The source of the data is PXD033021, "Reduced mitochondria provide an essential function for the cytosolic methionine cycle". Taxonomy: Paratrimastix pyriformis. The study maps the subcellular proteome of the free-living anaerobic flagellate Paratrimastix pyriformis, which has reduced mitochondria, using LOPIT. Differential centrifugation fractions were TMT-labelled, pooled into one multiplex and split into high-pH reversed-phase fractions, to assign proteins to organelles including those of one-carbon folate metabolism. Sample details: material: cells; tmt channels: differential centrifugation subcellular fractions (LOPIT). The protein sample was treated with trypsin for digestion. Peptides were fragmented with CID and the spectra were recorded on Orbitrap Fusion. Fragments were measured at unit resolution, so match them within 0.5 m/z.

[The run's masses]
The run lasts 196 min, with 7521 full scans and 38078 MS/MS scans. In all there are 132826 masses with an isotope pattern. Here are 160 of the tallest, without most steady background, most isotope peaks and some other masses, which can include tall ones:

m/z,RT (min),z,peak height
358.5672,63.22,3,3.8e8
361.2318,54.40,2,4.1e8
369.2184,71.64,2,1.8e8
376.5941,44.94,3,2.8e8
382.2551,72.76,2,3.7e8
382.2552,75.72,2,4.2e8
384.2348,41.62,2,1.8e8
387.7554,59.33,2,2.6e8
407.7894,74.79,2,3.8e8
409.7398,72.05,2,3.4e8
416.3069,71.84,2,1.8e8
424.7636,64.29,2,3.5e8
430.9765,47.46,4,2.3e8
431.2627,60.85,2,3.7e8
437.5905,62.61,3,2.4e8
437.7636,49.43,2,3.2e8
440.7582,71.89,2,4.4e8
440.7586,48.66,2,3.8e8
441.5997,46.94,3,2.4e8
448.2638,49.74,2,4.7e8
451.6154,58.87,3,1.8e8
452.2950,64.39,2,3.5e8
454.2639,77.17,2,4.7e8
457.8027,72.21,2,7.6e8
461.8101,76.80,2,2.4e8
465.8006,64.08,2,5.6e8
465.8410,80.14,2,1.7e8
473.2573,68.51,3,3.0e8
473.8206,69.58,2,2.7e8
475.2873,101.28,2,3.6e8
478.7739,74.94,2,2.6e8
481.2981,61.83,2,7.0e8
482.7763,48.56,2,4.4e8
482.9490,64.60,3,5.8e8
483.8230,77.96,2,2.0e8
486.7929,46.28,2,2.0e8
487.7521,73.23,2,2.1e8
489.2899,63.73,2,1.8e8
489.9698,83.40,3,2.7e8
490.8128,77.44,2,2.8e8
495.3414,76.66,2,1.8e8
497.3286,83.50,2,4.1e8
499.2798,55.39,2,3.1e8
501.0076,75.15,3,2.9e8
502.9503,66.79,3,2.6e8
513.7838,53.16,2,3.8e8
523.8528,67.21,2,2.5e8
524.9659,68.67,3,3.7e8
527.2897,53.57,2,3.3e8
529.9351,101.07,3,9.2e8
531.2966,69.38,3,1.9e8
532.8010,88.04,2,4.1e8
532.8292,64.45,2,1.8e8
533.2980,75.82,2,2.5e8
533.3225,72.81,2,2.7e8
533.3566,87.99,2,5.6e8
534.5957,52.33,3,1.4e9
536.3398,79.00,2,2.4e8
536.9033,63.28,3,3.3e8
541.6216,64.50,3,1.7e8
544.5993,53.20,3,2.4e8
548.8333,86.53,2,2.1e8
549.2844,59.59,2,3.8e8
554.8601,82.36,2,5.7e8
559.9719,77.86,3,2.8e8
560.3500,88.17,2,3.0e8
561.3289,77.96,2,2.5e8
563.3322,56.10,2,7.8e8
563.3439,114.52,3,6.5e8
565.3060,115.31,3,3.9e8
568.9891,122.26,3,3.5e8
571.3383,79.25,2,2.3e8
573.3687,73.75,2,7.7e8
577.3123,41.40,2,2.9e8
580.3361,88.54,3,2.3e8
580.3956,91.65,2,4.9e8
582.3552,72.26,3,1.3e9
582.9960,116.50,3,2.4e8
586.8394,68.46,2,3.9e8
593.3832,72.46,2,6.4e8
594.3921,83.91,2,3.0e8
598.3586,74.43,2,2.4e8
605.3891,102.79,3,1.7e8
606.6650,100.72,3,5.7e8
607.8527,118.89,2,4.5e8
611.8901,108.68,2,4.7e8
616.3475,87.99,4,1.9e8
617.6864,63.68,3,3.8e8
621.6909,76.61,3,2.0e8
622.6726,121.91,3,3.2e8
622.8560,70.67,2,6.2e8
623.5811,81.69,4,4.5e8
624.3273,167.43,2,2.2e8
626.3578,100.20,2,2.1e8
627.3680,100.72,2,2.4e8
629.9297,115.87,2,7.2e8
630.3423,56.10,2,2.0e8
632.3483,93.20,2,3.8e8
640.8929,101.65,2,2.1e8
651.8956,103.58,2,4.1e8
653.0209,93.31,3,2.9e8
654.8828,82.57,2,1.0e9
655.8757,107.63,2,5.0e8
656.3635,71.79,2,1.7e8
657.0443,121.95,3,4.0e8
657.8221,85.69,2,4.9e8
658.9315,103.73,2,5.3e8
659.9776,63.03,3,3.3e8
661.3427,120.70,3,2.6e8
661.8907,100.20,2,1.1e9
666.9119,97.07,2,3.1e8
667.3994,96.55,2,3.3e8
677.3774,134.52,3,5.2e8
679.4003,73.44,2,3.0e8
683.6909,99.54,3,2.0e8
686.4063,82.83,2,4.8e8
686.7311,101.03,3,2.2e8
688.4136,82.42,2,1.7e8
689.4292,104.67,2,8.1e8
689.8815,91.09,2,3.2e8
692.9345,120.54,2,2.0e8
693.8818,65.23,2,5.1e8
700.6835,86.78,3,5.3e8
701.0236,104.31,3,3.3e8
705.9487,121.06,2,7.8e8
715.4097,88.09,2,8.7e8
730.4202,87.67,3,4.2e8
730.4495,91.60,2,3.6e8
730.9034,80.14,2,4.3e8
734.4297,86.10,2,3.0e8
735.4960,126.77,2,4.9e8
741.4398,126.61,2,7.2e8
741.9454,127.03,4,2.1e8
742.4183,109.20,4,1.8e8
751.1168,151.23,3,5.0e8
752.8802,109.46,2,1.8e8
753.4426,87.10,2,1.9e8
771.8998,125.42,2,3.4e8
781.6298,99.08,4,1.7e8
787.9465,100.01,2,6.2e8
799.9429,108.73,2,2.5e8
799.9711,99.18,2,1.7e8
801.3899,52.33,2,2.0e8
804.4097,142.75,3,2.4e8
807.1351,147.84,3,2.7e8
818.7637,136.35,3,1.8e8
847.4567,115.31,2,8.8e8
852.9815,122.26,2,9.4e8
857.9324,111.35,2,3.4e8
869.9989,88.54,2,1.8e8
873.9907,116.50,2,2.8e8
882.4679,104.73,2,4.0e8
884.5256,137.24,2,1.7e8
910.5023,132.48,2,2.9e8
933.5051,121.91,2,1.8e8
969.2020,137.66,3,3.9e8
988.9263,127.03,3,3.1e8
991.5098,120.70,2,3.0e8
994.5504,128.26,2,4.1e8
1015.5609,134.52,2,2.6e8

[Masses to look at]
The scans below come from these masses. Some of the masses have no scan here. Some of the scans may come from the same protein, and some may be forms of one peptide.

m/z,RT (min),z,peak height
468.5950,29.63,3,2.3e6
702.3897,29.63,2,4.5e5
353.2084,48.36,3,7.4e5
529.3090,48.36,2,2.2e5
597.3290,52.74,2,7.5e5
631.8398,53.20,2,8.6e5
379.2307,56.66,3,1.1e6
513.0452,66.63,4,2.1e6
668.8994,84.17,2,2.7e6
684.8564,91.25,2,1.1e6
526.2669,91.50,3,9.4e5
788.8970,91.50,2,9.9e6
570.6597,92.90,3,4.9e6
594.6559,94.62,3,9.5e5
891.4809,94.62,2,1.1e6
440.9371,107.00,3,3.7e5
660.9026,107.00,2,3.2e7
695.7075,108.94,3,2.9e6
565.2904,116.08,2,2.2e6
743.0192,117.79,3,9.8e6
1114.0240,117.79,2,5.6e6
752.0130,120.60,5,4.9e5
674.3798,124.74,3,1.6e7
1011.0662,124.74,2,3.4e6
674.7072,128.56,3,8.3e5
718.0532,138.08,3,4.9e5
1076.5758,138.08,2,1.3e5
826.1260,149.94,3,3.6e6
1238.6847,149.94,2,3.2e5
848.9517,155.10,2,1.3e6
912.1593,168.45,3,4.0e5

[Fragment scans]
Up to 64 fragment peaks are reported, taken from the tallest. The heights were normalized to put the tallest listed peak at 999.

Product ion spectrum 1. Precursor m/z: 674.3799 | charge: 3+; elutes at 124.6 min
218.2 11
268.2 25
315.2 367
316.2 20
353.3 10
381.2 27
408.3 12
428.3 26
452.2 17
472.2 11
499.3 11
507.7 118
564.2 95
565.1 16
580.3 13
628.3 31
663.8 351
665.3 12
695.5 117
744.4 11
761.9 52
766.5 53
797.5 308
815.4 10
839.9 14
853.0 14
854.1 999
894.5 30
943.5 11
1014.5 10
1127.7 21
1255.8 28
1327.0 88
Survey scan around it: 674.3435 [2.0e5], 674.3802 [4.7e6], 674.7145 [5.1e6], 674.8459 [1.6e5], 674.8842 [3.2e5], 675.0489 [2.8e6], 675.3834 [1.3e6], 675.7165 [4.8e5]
Shortlist:
* [TMT6plex]-AAATAEAQALQAPVAIPAQ (secure)
Source protein: Phosphatidylserine synthase (PAPYR_789, A0ABQ8UYB4)
Ions assigned:
y2: 218.2
y3: 315.2
y4: 428.3
b9++: 507.7
b10++: 564.2
b11++: 628.3
b12++: 663.8
y7: 695.5
b14++: 761.9
y8: 766.5
b15++ or b7-H2O: 797.5
b16++: 854.1
y9: 894.5
b10: 1127.7
b11: 1255.8
b12: 1327.0

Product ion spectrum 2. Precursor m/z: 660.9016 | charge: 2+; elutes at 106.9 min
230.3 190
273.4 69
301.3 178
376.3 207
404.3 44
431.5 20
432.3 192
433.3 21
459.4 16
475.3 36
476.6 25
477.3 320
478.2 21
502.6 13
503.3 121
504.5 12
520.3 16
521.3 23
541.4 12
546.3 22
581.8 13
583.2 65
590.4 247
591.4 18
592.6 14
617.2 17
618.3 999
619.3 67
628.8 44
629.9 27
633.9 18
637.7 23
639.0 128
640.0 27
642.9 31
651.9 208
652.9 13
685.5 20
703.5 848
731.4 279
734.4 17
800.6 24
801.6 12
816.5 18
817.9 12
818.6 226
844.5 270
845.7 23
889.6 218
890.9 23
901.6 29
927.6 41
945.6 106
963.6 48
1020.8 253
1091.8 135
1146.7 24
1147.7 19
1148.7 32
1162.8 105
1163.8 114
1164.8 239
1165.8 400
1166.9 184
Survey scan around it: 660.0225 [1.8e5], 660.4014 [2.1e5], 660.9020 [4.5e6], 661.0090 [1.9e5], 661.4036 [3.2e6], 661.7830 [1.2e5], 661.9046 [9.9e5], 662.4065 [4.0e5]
Shortlist:
* [TMT6plex]-AMADLLTK[TMT6plex] (secure)
Source protein: Aspartate aminotransferase (PAPYR_10342, A0ABQ8U9X9)
Ions assigned:
a1: 273.4
b1: 301.3
y1: 376.3
a2: 404.3
b2: 432.3
b2 iso1: 433.3
a3: 475.3
y2: 477.3
y2 iso1: 478.2
b3: 503.3
y3: 590.4
y3 iso1: 591.4
b4: 618.3
b4 iso1: 619.3
precursor-H2O++: 651.9
y4-H2O: 685.5
y4: 703.5
b5: 731.4
y5-H2O: 800.6
y5: 818.6
b6: 844.5
y6: 889.6
b7-H2O: 927.6
b7: 945.6
y7: 1020.8

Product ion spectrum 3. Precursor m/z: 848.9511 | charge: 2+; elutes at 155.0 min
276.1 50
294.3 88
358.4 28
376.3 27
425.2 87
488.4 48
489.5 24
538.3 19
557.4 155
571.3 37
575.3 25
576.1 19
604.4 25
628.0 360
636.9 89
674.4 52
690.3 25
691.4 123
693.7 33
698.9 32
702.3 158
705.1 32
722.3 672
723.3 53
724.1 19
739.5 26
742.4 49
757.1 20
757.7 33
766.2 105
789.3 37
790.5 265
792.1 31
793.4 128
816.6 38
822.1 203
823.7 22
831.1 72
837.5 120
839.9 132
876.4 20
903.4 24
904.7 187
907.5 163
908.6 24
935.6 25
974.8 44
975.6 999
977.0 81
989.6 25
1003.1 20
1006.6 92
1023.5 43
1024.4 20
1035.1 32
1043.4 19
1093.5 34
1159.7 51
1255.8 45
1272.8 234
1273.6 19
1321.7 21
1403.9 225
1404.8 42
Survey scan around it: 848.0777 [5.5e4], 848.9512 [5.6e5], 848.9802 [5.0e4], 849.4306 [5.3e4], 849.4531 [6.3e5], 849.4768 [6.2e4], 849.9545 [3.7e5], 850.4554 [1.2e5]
Shortlist:
* [TMT6plex]-QLGYVNAPSLMQF (secure)
Source protein: Aspartate aminotransferase (PAPYR_10342, A0ABQ8U9X9)
Ions assigned:
y2-H2O: 276.1
y2: 294.3
b1: 358.4
y3: 425.2
y4: 538.3
b4-NH3: 674.4
b4: 691.4
y6: 722.3
y6 iso1: 723.3
b5: 790.5
y7: 793.4
precursor-H2O++: 839.9
b6: 904.7
y8: 907.5
y8 iso1: 908.6
b7: 975.6
y9-NH3: 989.6
y9: 1006.6
b9: 1159.7
b10-NH3: 1255.8
b10: 1272.8
y12-H2O: 1321.7
b11: 1403.9
b11 iso1: 1404.8

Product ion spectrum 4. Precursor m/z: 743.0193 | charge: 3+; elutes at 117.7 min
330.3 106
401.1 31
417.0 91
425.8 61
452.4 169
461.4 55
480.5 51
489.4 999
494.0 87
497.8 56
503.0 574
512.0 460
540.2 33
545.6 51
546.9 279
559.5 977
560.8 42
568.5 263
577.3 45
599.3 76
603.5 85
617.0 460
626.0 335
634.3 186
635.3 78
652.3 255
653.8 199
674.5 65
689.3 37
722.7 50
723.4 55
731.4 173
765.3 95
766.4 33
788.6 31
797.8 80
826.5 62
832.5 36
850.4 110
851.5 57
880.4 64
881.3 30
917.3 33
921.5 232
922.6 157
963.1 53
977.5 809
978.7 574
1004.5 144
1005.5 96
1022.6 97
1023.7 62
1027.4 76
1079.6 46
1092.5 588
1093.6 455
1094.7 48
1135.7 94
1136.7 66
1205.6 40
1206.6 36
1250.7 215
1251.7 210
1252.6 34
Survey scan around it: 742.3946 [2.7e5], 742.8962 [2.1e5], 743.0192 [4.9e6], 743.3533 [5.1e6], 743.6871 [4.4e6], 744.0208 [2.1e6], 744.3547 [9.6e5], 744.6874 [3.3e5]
Shortlist:
* [TMT6plex]-VC[Carbamidomethyl]YPTATLDPDMGC[Carbamidomethyl]LER (secure)
Source protein: Aspartate aminotransferase (PAPYR_10342, A0ABQ8U9X9)
Ions assigned:
y8++: 489.4
b7++: 512.0
y9++: 546.9
b8-H2O++: 559.5
b8++: 568.5
y4: 577.3
y10++: 603.5
b9-H2O++: 617.0
b9++: 626.0
y5: 634.3
y5 iso1: 635.3
b3: 652.3
y11++: 653.8
b10++: 674.5
y12++: 689.3
y6: 765.3
y6 iso1: 766.4
b12++: 797.8
b5-H2O: 832.5
b5: 850.4
b5 iso1: 851.5
y7: 880.4
y7 iso1: 881.3
b6: 921.5
b6 iso1: 922.6
y8: 977.5
b7-H2O: 1004.5
b7-H2O iso1: 1005.5
b7: 1022.6
b7 iso1: 1023.7
y9: 1092.5
y9 iso1: 1093.6
b8: 1135.7
b8 iso1: 1136.7
y10: 1205.6
y10 iso1: 1206.6
b9: 1250.7
b9 iso1: 1251.7

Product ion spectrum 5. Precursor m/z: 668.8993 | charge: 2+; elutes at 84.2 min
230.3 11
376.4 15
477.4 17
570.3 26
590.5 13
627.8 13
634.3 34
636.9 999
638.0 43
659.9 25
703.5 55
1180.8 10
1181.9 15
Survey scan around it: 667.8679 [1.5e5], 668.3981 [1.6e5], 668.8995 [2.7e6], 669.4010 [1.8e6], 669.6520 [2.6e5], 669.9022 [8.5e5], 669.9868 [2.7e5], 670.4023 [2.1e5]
Against scan 2, this peptide measures about 16.00 Da heavier. Recurring here: scan 2's y1, y2, y3 and y4. Shifted by that mass: that scan's b4 to 634.3.
Shortlist:
* [TMT6plex]-AM[Oxidation]ADLLTK[TMT6plex] (probable)
Source protein: Aspartate aminotransferase (PAPYR_10342, A0ABQ8U9X9)
Ions assigned:
y1: 376.4
y2: 477.4
y3: 590.5
b4: 634.3
precursor-H2O++: 659.9
y4: 703.5

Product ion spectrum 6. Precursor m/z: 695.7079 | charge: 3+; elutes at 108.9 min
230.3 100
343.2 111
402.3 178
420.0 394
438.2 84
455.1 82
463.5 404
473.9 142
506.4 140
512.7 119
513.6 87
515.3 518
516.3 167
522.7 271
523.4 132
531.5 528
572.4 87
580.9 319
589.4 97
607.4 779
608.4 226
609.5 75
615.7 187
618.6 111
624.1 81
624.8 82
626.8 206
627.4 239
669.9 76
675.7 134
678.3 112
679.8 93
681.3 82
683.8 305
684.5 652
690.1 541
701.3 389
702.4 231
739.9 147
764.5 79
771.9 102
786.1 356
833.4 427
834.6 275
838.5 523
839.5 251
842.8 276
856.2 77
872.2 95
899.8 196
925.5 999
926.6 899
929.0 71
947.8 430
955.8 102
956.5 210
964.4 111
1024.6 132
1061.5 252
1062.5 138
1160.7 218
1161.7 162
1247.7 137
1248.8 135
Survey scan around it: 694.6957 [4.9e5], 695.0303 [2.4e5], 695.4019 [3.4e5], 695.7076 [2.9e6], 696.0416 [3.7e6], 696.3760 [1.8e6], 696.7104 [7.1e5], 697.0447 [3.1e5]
Shortlist:
* [TMT6plex]-LYTPENNVSHWINIR (secure)
Source protein: Phosphatidylserine synthase (PAPYR_789, A0ABQ8UYB4)
Ions assigned:
b1: 343.2
y3: 402.3
y6++: 420.0
y7++: 463.5
b2: 506.4
y8++: 512.7
y4: 515.3
y4 iso1: 516.3
b7++: 531.5
b8++: 580.9
b3-H2O: 589.4
b3: 607.4
b3 iso1: 608.4
b9++: 624.8
y10++: 626.8
y5: 701.3
y5 iso1: 702.4
y12++: 739.9
b11++: 786.1
b5: 833.4
b5 iso1: 834.6
y6: 838.5
y6 iso1: 839.5
y14++: 872.2
b13++: 899.8
y7: 925.5
y8: 1024.6
b7: 1061.5
b7 iso1: 1062.5
b8: 1160.7
b8 iso1: 1161.7
b9: 1247.7
b9 iso1: 1248.8

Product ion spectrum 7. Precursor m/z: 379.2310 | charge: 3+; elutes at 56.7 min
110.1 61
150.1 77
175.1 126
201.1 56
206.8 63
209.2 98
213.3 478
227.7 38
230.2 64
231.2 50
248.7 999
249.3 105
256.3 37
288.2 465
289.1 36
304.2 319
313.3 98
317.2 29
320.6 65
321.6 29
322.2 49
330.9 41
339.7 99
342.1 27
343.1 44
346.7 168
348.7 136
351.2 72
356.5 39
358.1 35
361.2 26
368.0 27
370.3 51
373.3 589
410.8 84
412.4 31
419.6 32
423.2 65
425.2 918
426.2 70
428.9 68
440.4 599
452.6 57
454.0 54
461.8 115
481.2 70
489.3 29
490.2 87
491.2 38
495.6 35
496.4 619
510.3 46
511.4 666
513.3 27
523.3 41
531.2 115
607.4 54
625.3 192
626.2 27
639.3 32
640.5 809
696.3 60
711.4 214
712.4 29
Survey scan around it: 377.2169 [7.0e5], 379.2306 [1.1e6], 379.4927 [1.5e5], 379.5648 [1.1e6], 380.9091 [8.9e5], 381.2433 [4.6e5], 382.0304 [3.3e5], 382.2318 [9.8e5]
Shortlist:
* [TMT6plex]-PLAEAHLR (secure)
Source protein: Signal recognition particle subunit SRP68 (PAPYR_11330, A0ABQ8U6U6)
Ions assigned:
imm. H: 110.1
y1: 175.1
y5+++: 209.2
y3++: 213.3
y4++: 248.7
y2: 288.2
y5++: 313.3
y6-H2O++: 339.7
y6++: 348.7
precursor-H2O+++: 373.3
a2: 412.4
y3 or b6++: 425.2
b2: 440.4
y4: 496.4
b3: 511.4
y5: 625.3
y5 iso1: 626.2
b4: 640.5
y6: 696.3
b5: 711.4
b5 iso1: 712.4

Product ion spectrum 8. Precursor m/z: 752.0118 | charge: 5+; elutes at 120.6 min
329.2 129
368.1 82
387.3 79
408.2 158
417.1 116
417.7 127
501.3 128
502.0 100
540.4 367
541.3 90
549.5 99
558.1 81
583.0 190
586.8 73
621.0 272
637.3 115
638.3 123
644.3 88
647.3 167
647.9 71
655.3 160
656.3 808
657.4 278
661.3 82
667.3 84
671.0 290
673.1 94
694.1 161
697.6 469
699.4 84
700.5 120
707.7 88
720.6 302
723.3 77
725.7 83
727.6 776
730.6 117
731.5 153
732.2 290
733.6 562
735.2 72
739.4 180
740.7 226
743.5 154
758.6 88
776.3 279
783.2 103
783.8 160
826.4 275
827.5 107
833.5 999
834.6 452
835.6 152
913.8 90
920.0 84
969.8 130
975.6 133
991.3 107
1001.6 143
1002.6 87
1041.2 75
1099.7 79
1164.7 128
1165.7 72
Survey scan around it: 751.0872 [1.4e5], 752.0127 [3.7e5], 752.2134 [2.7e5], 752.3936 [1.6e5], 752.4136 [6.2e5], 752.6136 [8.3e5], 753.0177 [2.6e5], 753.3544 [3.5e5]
Shortlist:
* [TMT6plex]-AAPAPPVPAPAAPAAGPAATAATATATQPAAVVAPTAPDR (probable)
Source protein: Signal recognition particle subunit SRP68 (PAPYR_11330, A0ABQ8U6U6)
Ions assigned:
y3: 387.3
b4: 540.4
b4 iso1: 541.3
y12++: 583.0
b5: 637.3
y6: 656.3
y6 iso1: 657.4
y14++: 697.6
y7: 727.6
y8: 826.4
y8 iso1: 827.5
b7: 833.5
b7 iso1: 834.6
y21++: 991.3
b9: 1001.6
b9 iso1: 1002.6
y12: 1164.7

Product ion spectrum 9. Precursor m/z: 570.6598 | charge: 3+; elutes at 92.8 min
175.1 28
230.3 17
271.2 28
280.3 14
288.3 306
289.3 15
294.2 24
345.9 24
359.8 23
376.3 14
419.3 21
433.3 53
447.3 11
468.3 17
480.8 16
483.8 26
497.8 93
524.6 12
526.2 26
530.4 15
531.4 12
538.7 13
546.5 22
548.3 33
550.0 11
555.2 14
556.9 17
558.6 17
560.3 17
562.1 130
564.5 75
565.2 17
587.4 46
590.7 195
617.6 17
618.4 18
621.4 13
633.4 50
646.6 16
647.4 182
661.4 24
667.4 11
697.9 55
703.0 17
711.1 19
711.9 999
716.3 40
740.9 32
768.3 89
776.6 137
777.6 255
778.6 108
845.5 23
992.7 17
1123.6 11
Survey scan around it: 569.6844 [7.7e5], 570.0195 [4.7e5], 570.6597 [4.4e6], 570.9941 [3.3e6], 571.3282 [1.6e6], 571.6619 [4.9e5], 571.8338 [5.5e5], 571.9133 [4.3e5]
Shortlist:
* [TMT6plex]-K[TMT6plex]MFEEGIELR (secure)
Source protein: Aspartate aminotransferase (PAPYR_10342, A0ABQ8U9X9)
Ions assigned:
y1: 175.1
y2-NH3: 271.2
y2: 288.3
b2++: 359.8
b3++: 433.3
b4++: 497.8
y9++ or b5++: 562.1
b6++: 590.7
b7++: 647.4
b8++: 711.9
y6: 716.3
b9++: 768.3
y7: 845.5

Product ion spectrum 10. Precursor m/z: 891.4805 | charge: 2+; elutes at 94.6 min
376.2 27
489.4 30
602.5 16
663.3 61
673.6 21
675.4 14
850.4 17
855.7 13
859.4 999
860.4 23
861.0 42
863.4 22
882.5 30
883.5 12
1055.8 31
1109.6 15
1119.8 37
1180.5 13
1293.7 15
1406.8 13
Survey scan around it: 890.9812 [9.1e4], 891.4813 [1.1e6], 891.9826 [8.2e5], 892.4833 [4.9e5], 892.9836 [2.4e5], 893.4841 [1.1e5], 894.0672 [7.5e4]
Shortlist:
* [TMT6plex]-GC[Carbamidomethyl]TDAEM[Oxidation]VAILK[TMT6plex] (secure)
Source protein: Aspartate aminotransferase (PAPYR_10342, A0ABQ8U9X9)
Ions assigned:
y1: 376.2
y2: 489.4
y3: 602.5
b4: 663.3
y4: 673.6
b6: 863.4
precursor-H2O++: 882.5
b8: 1109.6
y8: 1119.8
b9: 1180.5
b10: 1293.7
b11: 1406.8

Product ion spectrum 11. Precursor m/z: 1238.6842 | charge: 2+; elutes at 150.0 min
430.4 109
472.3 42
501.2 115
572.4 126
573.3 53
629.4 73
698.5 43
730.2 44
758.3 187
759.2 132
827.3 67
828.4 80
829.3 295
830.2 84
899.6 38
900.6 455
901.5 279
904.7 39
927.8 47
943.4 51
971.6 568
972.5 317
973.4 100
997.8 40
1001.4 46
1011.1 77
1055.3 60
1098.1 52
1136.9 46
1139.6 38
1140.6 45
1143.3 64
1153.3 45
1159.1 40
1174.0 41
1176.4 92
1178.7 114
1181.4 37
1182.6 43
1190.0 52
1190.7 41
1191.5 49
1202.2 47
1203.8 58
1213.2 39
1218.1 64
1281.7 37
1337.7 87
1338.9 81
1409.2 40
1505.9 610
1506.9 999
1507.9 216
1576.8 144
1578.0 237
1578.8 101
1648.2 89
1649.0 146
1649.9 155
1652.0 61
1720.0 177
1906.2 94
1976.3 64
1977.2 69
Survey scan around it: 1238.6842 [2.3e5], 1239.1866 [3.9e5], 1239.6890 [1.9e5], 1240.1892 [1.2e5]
Shortlist:
* [TMT6plex]-EAAAGEAAAPAGPQLDELLLLAR (secure)
Source protein: Signal recognition particle subunit SRP68 (PAPYR_11330, A0ABQ8U6U6)
Ions assigned:
b2: 430.4
y4: 472.3
b3: 501.2
b4: 572.4
b4 iso1: 573.3
b5: 629.4
y6: 698.5
b6: 758.3
y7: 827.3
b7: 829.3
b7 iso1: 830.2
b8: 900.6
b8 iso1: 901.5
b9: 971.6
b9 iso1: 972.5
b11: 1139.6
b12-H2O: 1178.7
y12: 1337.7
y14: 1505.9
a15: 1506.9
y15: 1576.8
y16: 1648.2
y20: 1976.3
y20 iso1: 1977.2

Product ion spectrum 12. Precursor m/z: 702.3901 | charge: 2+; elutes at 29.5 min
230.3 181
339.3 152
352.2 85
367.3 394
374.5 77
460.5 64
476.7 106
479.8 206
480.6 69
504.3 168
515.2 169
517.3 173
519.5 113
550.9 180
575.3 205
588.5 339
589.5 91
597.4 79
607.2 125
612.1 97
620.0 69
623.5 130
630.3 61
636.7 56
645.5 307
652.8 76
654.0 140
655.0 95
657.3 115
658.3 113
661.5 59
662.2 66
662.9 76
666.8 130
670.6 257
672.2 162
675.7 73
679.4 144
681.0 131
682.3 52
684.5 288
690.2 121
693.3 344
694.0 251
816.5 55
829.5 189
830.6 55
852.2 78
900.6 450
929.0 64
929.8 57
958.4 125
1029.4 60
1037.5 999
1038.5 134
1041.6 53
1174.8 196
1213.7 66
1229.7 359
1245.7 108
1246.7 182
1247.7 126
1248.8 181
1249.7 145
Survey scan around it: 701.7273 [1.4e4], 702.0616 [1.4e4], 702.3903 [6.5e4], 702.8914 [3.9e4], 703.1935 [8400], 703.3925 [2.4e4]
Shortlist:
* [TMT6plex]-HHAQLAAAAER (secure)
Source protein: Signal recognition particle subunit SRP68 (PAPYR_11330, A0ABQ8U6U6)
Ions assigned:
a1: 339.3
b1: 367.3
b2: 504.3
y5: 517.3
y10++: 519.5
b9++: 550.9
b3: 575.3
y6: 588.5
y6 iso1: 589.5
precursor-H2O++: 693.3
b5: 816.5
y8: 829.5
y8 iso1: 830.6
y9: 900.6
b8: 1029.4
y10: 1037.5
y10 iso1: 1038.5
b10: 1229.7

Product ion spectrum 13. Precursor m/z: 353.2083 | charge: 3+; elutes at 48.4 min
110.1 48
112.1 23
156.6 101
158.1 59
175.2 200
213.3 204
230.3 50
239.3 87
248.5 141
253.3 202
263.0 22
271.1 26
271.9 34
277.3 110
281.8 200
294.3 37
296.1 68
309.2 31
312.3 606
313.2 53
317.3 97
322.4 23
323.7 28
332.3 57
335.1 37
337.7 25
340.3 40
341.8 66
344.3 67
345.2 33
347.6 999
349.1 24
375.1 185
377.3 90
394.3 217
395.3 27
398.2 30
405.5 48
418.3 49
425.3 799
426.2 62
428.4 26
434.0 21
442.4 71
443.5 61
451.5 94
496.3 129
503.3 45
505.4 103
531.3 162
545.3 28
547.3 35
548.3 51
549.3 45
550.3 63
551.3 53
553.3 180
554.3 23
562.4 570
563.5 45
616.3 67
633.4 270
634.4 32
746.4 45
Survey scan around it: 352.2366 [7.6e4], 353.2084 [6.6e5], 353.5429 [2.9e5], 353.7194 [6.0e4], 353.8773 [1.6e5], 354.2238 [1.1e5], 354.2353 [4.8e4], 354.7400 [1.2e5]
Shortlist:
* [TMT6plex]-FQGALHR (secure)
Source protein: Signal recognition particle subunit SRP68 (PAPYR_11330, A0ABQ8U6U6)
Ions assigned:
imm. H: 110.1
y2++: 156.6
y1-NH3: 158.1
y1: 175.2
y3++: 213.3
y4++: 248.5
b2++: 253.3
y5++: 277.3
b3++: 281.8
y2: 312.3
b4++: 317.3
precursor-H2O+++: 347.6
b1: 377.3
y3: 425.3
y3 iso1: 426.2
b6++: 442.4
y4: 496.3
b2: 505.4
b3-NH3: 545.3
y5: 553.3
y5 iso1: 554.3
b3: 562.4
b3 iso1: 563.5
b4: 633.4
b4 iso1: 634.4
b5: 746.4

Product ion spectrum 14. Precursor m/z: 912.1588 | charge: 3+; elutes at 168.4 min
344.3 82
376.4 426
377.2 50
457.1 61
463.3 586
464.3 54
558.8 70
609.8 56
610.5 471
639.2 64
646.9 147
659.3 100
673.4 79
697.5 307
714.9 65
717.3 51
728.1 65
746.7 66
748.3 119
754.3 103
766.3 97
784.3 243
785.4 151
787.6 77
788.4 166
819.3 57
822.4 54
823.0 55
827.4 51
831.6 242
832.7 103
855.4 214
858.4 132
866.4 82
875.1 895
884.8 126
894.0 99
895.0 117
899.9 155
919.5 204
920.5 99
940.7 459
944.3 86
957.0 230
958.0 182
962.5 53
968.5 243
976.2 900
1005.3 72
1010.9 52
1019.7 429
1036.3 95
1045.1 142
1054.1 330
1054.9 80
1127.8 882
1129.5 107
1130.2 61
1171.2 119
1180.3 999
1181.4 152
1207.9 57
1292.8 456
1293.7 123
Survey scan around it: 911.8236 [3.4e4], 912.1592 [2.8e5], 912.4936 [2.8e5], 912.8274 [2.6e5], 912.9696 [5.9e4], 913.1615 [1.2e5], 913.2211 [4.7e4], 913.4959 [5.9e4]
Shortlist:
* [TMT6plex]-TC[Carbamidomethyl]PSIMPLYPYTIIASSFSK[TMT6plex] (secure)
Source protein: Aspartate aminotransferase (PAPYR_10342, A0ABQ8U9X9)
Ions assigned:
y1: 376.4
y1 iso1: 377.2
y2: 463.3
y2 iso1: 464.3
y3: 610.5
y10++: 673.4
y4: 697.5
y5: 784.3
y5 iso1: 785.4
b5: 788.4
b12++: 827.4
y6: 855.4
b13-H2O++: 875.1
b6: 919.5
b6 iso1: 920.5
b14++: 940.7
y7: 968.5
b15++: 976.2
b16++: 1019.7
b17-H2O++: 1054.1
b18-H2O++: 1127.8
b8: 1129.5
b19-H2O++: 1171.2
b19++: 1180.3
b9: 1292.8
b9 iso1: 1293.7

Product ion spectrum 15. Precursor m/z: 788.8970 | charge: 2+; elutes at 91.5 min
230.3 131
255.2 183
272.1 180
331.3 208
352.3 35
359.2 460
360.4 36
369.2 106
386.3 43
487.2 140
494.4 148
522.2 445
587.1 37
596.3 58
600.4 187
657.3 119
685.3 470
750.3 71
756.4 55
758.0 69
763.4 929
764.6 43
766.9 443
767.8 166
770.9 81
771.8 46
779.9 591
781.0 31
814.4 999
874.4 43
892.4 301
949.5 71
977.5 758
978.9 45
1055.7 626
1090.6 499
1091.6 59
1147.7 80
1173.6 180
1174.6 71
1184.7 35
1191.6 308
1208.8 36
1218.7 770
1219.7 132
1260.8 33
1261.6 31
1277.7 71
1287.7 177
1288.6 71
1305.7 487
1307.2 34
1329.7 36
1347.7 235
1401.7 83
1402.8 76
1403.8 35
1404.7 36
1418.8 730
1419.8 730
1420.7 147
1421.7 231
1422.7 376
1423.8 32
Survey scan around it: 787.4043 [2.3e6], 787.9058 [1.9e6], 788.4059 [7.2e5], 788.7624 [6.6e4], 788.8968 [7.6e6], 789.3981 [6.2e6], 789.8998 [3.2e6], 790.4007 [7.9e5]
Shortlist:
* [TMT6plex]-EYYEYITNPR (secure)
Source protein: Phosphatidylserine synthase (PAPYR_789, A0ABQ8UYB4)
Ions assigned:
y2-NH3: 255.2
y2: 272.1
a1: 331.3
b1: 359.2
b1 iso1: 360.4
y3-NH3: 369.2
y3: 386.3
y4: 487.2
a2: 494.4
b2: 522.2
y5: 600.4
a3: 657.3
b3: 685.3
y6: 763.4
y6 iso1: 764.6
precursor-H2O++: 779.9
b4: 814.4
y7: 892.4
a5: 949.5
b5: 977.5
y8: 1055.7
b6: 1090.6
b6 iso1: 1091.6
b7-H2O: 1173.6
b7-H2O iso1: 1174.6
b7: 1191.6
y9: 1218.7
y9 iso1: 1219.7
a8: 1277.7
b8-H2O: 1287.7
b8: 1305.7
b9: 1402.8
b9 iso1: 1403.8

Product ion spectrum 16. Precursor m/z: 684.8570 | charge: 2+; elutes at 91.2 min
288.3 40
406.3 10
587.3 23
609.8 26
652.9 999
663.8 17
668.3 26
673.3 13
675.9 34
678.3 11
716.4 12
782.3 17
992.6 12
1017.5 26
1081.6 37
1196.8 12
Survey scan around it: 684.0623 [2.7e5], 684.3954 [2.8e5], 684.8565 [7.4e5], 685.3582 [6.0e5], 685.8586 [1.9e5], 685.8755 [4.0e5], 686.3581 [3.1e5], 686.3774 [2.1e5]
Shortlist:
* [TMT6plex]-M[Oxidation]FEEGIELR (probable)
Source protein: Aspartate aminotransferase (PAPYR_10342, A0ABQ8U9X9)
Ions assigned:
y2: 288.3
y5: 587.3
b3: 652.9
precursor-H2O++: 675.9
b4: 782.3
b7: 1081.6

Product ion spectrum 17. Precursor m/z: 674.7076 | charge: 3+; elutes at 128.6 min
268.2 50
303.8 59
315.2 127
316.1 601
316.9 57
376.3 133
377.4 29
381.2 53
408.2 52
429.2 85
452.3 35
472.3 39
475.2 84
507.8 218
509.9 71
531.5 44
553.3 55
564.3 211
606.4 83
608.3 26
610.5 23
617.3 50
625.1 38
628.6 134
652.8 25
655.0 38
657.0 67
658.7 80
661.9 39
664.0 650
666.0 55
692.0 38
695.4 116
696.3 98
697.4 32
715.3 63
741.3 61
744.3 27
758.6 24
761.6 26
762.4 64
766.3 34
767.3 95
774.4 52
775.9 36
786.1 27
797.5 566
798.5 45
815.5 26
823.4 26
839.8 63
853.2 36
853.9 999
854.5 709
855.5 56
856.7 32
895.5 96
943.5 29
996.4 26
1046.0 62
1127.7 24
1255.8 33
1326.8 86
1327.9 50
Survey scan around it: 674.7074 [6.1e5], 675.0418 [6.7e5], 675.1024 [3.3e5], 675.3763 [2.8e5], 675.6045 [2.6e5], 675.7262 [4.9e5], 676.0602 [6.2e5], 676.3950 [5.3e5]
Relative to scan 1, the neutral mass is about 0.98 Da heavier. The peaks in common include scan 1's b9++, b10, b10++, b11, b11++, b12, b12++ and b16++.
Shortlist:
* [TMT6plex]-AAATAEAQALQAPVAIPAQ[Deamidated] (favoured)
Source protein: Phosphatidylserine synthase (PAPYR_789, A0ABQ8UYB4), if the peptide is right
Ions assigned:
y3: 316.1
y4: 429.2
b9++: 507.8
b10++: 564.3
b11++: 628.6
b12++: 664.0
y14-H2O++: 695.4
b6: 744.3
y8: 767.3
b15++: 797.5
b7: 815.5
b16++: 853.9
y9: 895.5
b8: 943.5
b10: 1127.7
b11: 1255.8
b12: 1326.8
b12 iso1: 1327.9

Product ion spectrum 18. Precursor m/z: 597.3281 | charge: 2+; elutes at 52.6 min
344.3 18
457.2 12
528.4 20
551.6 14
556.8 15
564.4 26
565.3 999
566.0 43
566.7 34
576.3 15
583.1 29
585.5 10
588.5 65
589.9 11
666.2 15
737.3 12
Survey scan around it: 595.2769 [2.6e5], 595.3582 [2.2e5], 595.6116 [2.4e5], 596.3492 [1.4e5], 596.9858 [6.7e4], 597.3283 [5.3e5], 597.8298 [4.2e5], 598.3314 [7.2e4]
Shortlist:
* [TMT6plex]-NLAGSSM[Oxidation]IR (favoured)
Source protein: Aspartate aminotransferase (PAPYR_10342, A0ABQ8U9X9), if the peptide is right
Ions assigned:
precursor-H2O++: 588.5

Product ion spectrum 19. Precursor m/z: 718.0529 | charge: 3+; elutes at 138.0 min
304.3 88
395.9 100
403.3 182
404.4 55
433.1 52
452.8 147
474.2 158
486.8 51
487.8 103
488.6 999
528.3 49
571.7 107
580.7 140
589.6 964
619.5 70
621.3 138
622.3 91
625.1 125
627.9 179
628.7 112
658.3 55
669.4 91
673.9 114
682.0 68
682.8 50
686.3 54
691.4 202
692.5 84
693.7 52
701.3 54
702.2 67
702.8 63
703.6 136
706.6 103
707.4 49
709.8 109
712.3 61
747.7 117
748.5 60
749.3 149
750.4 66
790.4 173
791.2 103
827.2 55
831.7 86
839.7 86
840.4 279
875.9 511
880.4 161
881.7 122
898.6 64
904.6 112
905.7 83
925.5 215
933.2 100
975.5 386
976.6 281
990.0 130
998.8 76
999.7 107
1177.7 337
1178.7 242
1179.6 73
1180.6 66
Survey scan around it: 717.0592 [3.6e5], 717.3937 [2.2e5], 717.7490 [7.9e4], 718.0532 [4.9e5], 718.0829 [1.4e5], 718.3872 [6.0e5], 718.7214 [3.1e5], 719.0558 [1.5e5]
Relative to scan 3, this peptide measures about 455.25 Da heavier. The peaks in common include scan 3's b4, b5, b6 and b7. Shifted by that mass: scan 3's y2 to 749.3 (y6 here), y3 to 880.4 (y7 here), y6 to 1177.7 (y10 here).
Shortlist:
* [TMT6plex]-QLGYVNAPSLMQFAVER (secure)
Source protein: Aspartate aminotransferase (PAPYR_10342, A0ABQ8U9X9)
Ions assigned:
b5++: 395.9
y3: 403.3
y3 iso1: 404.4
y4: 474.2
b3: 528.3
y10++: 589.6
y5: 621.3
y11++: 625.1
b10-H2O++: 627.9
y12++: 682.0
b4: 691.4
b4 iso1: 692.5
y6: 749.3
y6 iso1: 750.4
b5: 790.4
b5 iso1: 791.2
b13++: 840.4
b14++: 875.9
y7: 880.4
b6: 904.6
b6 iso1: 905.7
b15++: 925.5
b7: 975.5
b7 iso1: 976.6
b16++: 990.0
y10: 1177.7
y10 iso1: 1178.7

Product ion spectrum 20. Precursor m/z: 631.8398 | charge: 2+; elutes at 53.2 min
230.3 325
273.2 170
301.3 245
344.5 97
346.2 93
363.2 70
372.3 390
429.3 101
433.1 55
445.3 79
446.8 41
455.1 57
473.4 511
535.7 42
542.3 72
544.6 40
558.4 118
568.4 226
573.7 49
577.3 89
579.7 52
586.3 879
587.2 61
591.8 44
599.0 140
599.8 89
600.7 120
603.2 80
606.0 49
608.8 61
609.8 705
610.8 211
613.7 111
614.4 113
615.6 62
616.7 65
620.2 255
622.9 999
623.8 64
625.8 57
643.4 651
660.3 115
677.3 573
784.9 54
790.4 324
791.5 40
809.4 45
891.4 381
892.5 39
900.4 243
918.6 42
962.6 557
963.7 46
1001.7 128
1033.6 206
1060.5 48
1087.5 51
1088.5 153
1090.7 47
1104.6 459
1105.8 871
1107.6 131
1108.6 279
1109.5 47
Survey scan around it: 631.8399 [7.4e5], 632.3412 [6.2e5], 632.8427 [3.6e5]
Shortlist:
* [TMT6plex]-AATLGPC[Carbamidomethyl]TSR (secure)
Source protein: Phosphatidylserine synthase (PAPYR_789, A0ABQ8UYB4)
Ions assigned:
a1: 273.2
b1: 301.3
y3-NH3: 346.2
y3: 363.2
b2: 372.3
a3: 445.3
b3: 473.4
a4: 558.4
b4-H2O: 568.4
b4: 586.3
b4 iso1: 587.2
y5-NH3: 603.2
y5: 620.2
precursor-H2O++: 622.9
b5: 643.4
y6-NH3: 660.3
y6: 677.3
y7: 790.4
y7 iso1: 791.5
y8: 891.4
y8 iso1: 892.5
b7: 900.4
y9: 962.6
y9 iso1: 963.7
b8: 1001.7
a9: 1060.5
b9: 1088.5

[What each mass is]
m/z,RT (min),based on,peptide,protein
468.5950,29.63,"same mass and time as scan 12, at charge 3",[TMT6plex]-HHAQLAAAAER,Signal recognition particle subunit SRP68 (A0ABQ8U6U6)
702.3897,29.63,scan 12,[TMT6plex]-HHAQLAAAAER,Signal recognition particle subunit SRP68 (A0ABQ8U6U6)
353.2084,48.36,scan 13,[TMT6plex]-FQGALHR,Signal recognition particle subunit SRP68 (A0ABQ8U6U6)
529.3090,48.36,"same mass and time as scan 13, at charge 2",[TMT6plex]-FQGALHR,Signal recognition particle subunit SRP68 (A0ABQ8U6U6)
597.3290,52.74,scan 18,[TMT6plex]-NLAGSSM[Oxidation]IR (uncertain),"Aspartate aminotransferase (A0ABQ8U9X9), if the peptide is right"
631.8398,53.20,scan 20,[TMT6plex]-AATLGPC[Carbamidomethyl]TSR,Phosphatidylserine synthase (A0ABQ8UYB4)
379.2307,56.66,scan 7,[TMT6plex]-PLAEAHLR,Signal recognition particle subunit SRP68 (A0ABQ8U6U6)
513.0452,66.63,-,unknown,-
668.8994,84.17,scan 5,[TMT6plex]-AM[Oxidation]ADLLTK[TMT6plex],Aspartate aminotransferase (A0ABQ8U9X9)
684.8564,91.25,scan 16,[TMT6plex]-M[Oxidation]FEEGIELR,Aspartate aminotransferase (A0ABQ8U9X9)
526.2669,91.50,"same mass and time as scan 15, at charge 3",[TMT6plex]-EYYEYITNPR,Phosphatidylserine synthase (A0ABQ8UYB4)
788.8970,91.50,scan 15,[TMT6plex]-EYYEYITNPR,Phosphatidylserine synthase (A0ABQ8UYB4)
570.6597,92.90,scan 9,[TMT6plex]-K[TMT6plex]MFEEGIELR,Aspartate aminotransferase (A0ABQ8U9X9)
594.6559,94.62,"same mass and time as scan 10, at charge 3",[TMT6plex]-GC[Carbamidomethyl]TDAEM[Oxidation]VAILK[TMT6plex],Aspartate aminotransferase (A0ABQ8U9X9)
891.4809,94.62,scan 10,[TMT6plex]-GC[Carbamidomethyl]TDAEM[Oxidation]VAILK[TMT6plex],Aspartate aminotransferase (A0ABQ8U9X9)
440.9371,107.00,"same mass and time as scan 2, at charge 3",[TMT6plex]-AMADLLTK[TMT6plex],Aspartate aminotransferase (A0ABQ8U9X9)
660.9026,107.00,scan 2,[TMT6plex]-AMADLLTK[TMT6plex],Aspartate aminotransferase (A0ABQ8U9X9)
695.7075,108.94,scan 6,[TMT6plex]-LYTPENNVSHWINIR,Phosphatidylserine synthase (A0ABQ8UYB4)
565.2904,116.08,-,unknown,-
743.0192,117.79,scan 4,[TMT6plex]-VC[Carbamidomethyl]YPTATLDPDMGC[Carbamidomethyl]LER,Aspartate aminotransferase (A0ABQ8U9X9)
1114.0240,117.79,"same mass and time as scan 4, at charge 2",[TMT6plex]-VC[Carbamidomethyl]YPTATLDPDMGC[Carbamidomethyl]LER,Aspartate aminotransferase (A0ABQ8U9X9)
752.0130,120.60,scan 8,[TMT6plex]-AAPAPPVPAPAAPAAGPAATAATATATQPAAVVAPTAPDR,Signal recognition particle subunit SRP68 (A0ABQ8U6U6)
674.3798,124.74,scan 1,[TMT6plex]-AAATAEAQALQAPVAIPAQ,Phosphatidylserine synthase (A0ABQ8UYB4)
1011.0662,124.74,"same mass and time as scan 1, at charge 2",[TMT6plex]-AAATAEAQALQAPVAIPAQ,Phosphatidylserine synthase (A0ABQ8UYB4)
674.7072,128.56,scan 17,[TMT6plex]-AAATAEAQALQAPVAIPAQ[Deamidated] (uncertain),"Phosphatidylserine synthase (A0ABQ8UYB4), if the peptide is right"
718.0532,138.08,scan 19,[TMT6plex]-QLGYVNAPSLMQFAVER,Aspartate aminotransferase (A0ABQ8U9X9)
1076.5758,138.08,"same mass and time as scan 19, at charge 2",[TMT6plex]-QLGYVNAPSLMQFAVER,Aspartate aminotransferase (A0ABQ8U9X9)
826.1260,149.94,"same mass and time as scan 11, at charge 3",[TMT6plex]-EAAAGEAAAPAGPQLDELLLLAR,Signal recognition particle subunit SRP68 (A0ABQ8U6U6)
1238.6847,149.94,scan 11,[TMT6plex]-EAAAGEAAAPAGPQLDELLLLAR,Signal recognition particle subunit SRP68 (A0ABQ8U6U6)
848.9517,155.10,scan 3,[TMT6plex]-QLGYVNAPSLMQF,Aspartate aminotransferase (A0ABQ8U9X9)
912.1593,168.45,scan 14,[TMT6plex]-TC[Carbamidomethyl]PSIMPLYPYTIIASSFSK[TMT6plex],Aspartate aminotransferase (A0ABQ8U9X9)

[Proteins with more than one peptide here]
- Scans 1, 6, 15 and 20: 4 peptides of Phosphatidylserine synthase (PAPYR_789, A0ABQ8UYB4). These scans cover residues 133-147, 275-284, 389-398 and 470-488 of its 488 residues. Scan 17 may belong here too.
- Scans 2, 3, 4, 5, 9, 10, 14, 16 and 19: 8 peptides of Aspartate aminotransferase (PAPYR_10342, A0ABQ8U9X9). These scans cover residues 23-32, 150-166, 195-202, 228-247, 280-296 and 341-352 of its 414 residues. Scan 18 may belong here too.
- Scans 7, 8, 11, 12 and 13: 5 peptides of Signal recognition particle subunit SRP68 (PAPYR_11330, A0ABQ8U6U6). These scans cover residues 417-447, 589-599, 601-607 and 613-652 of its 838 residues.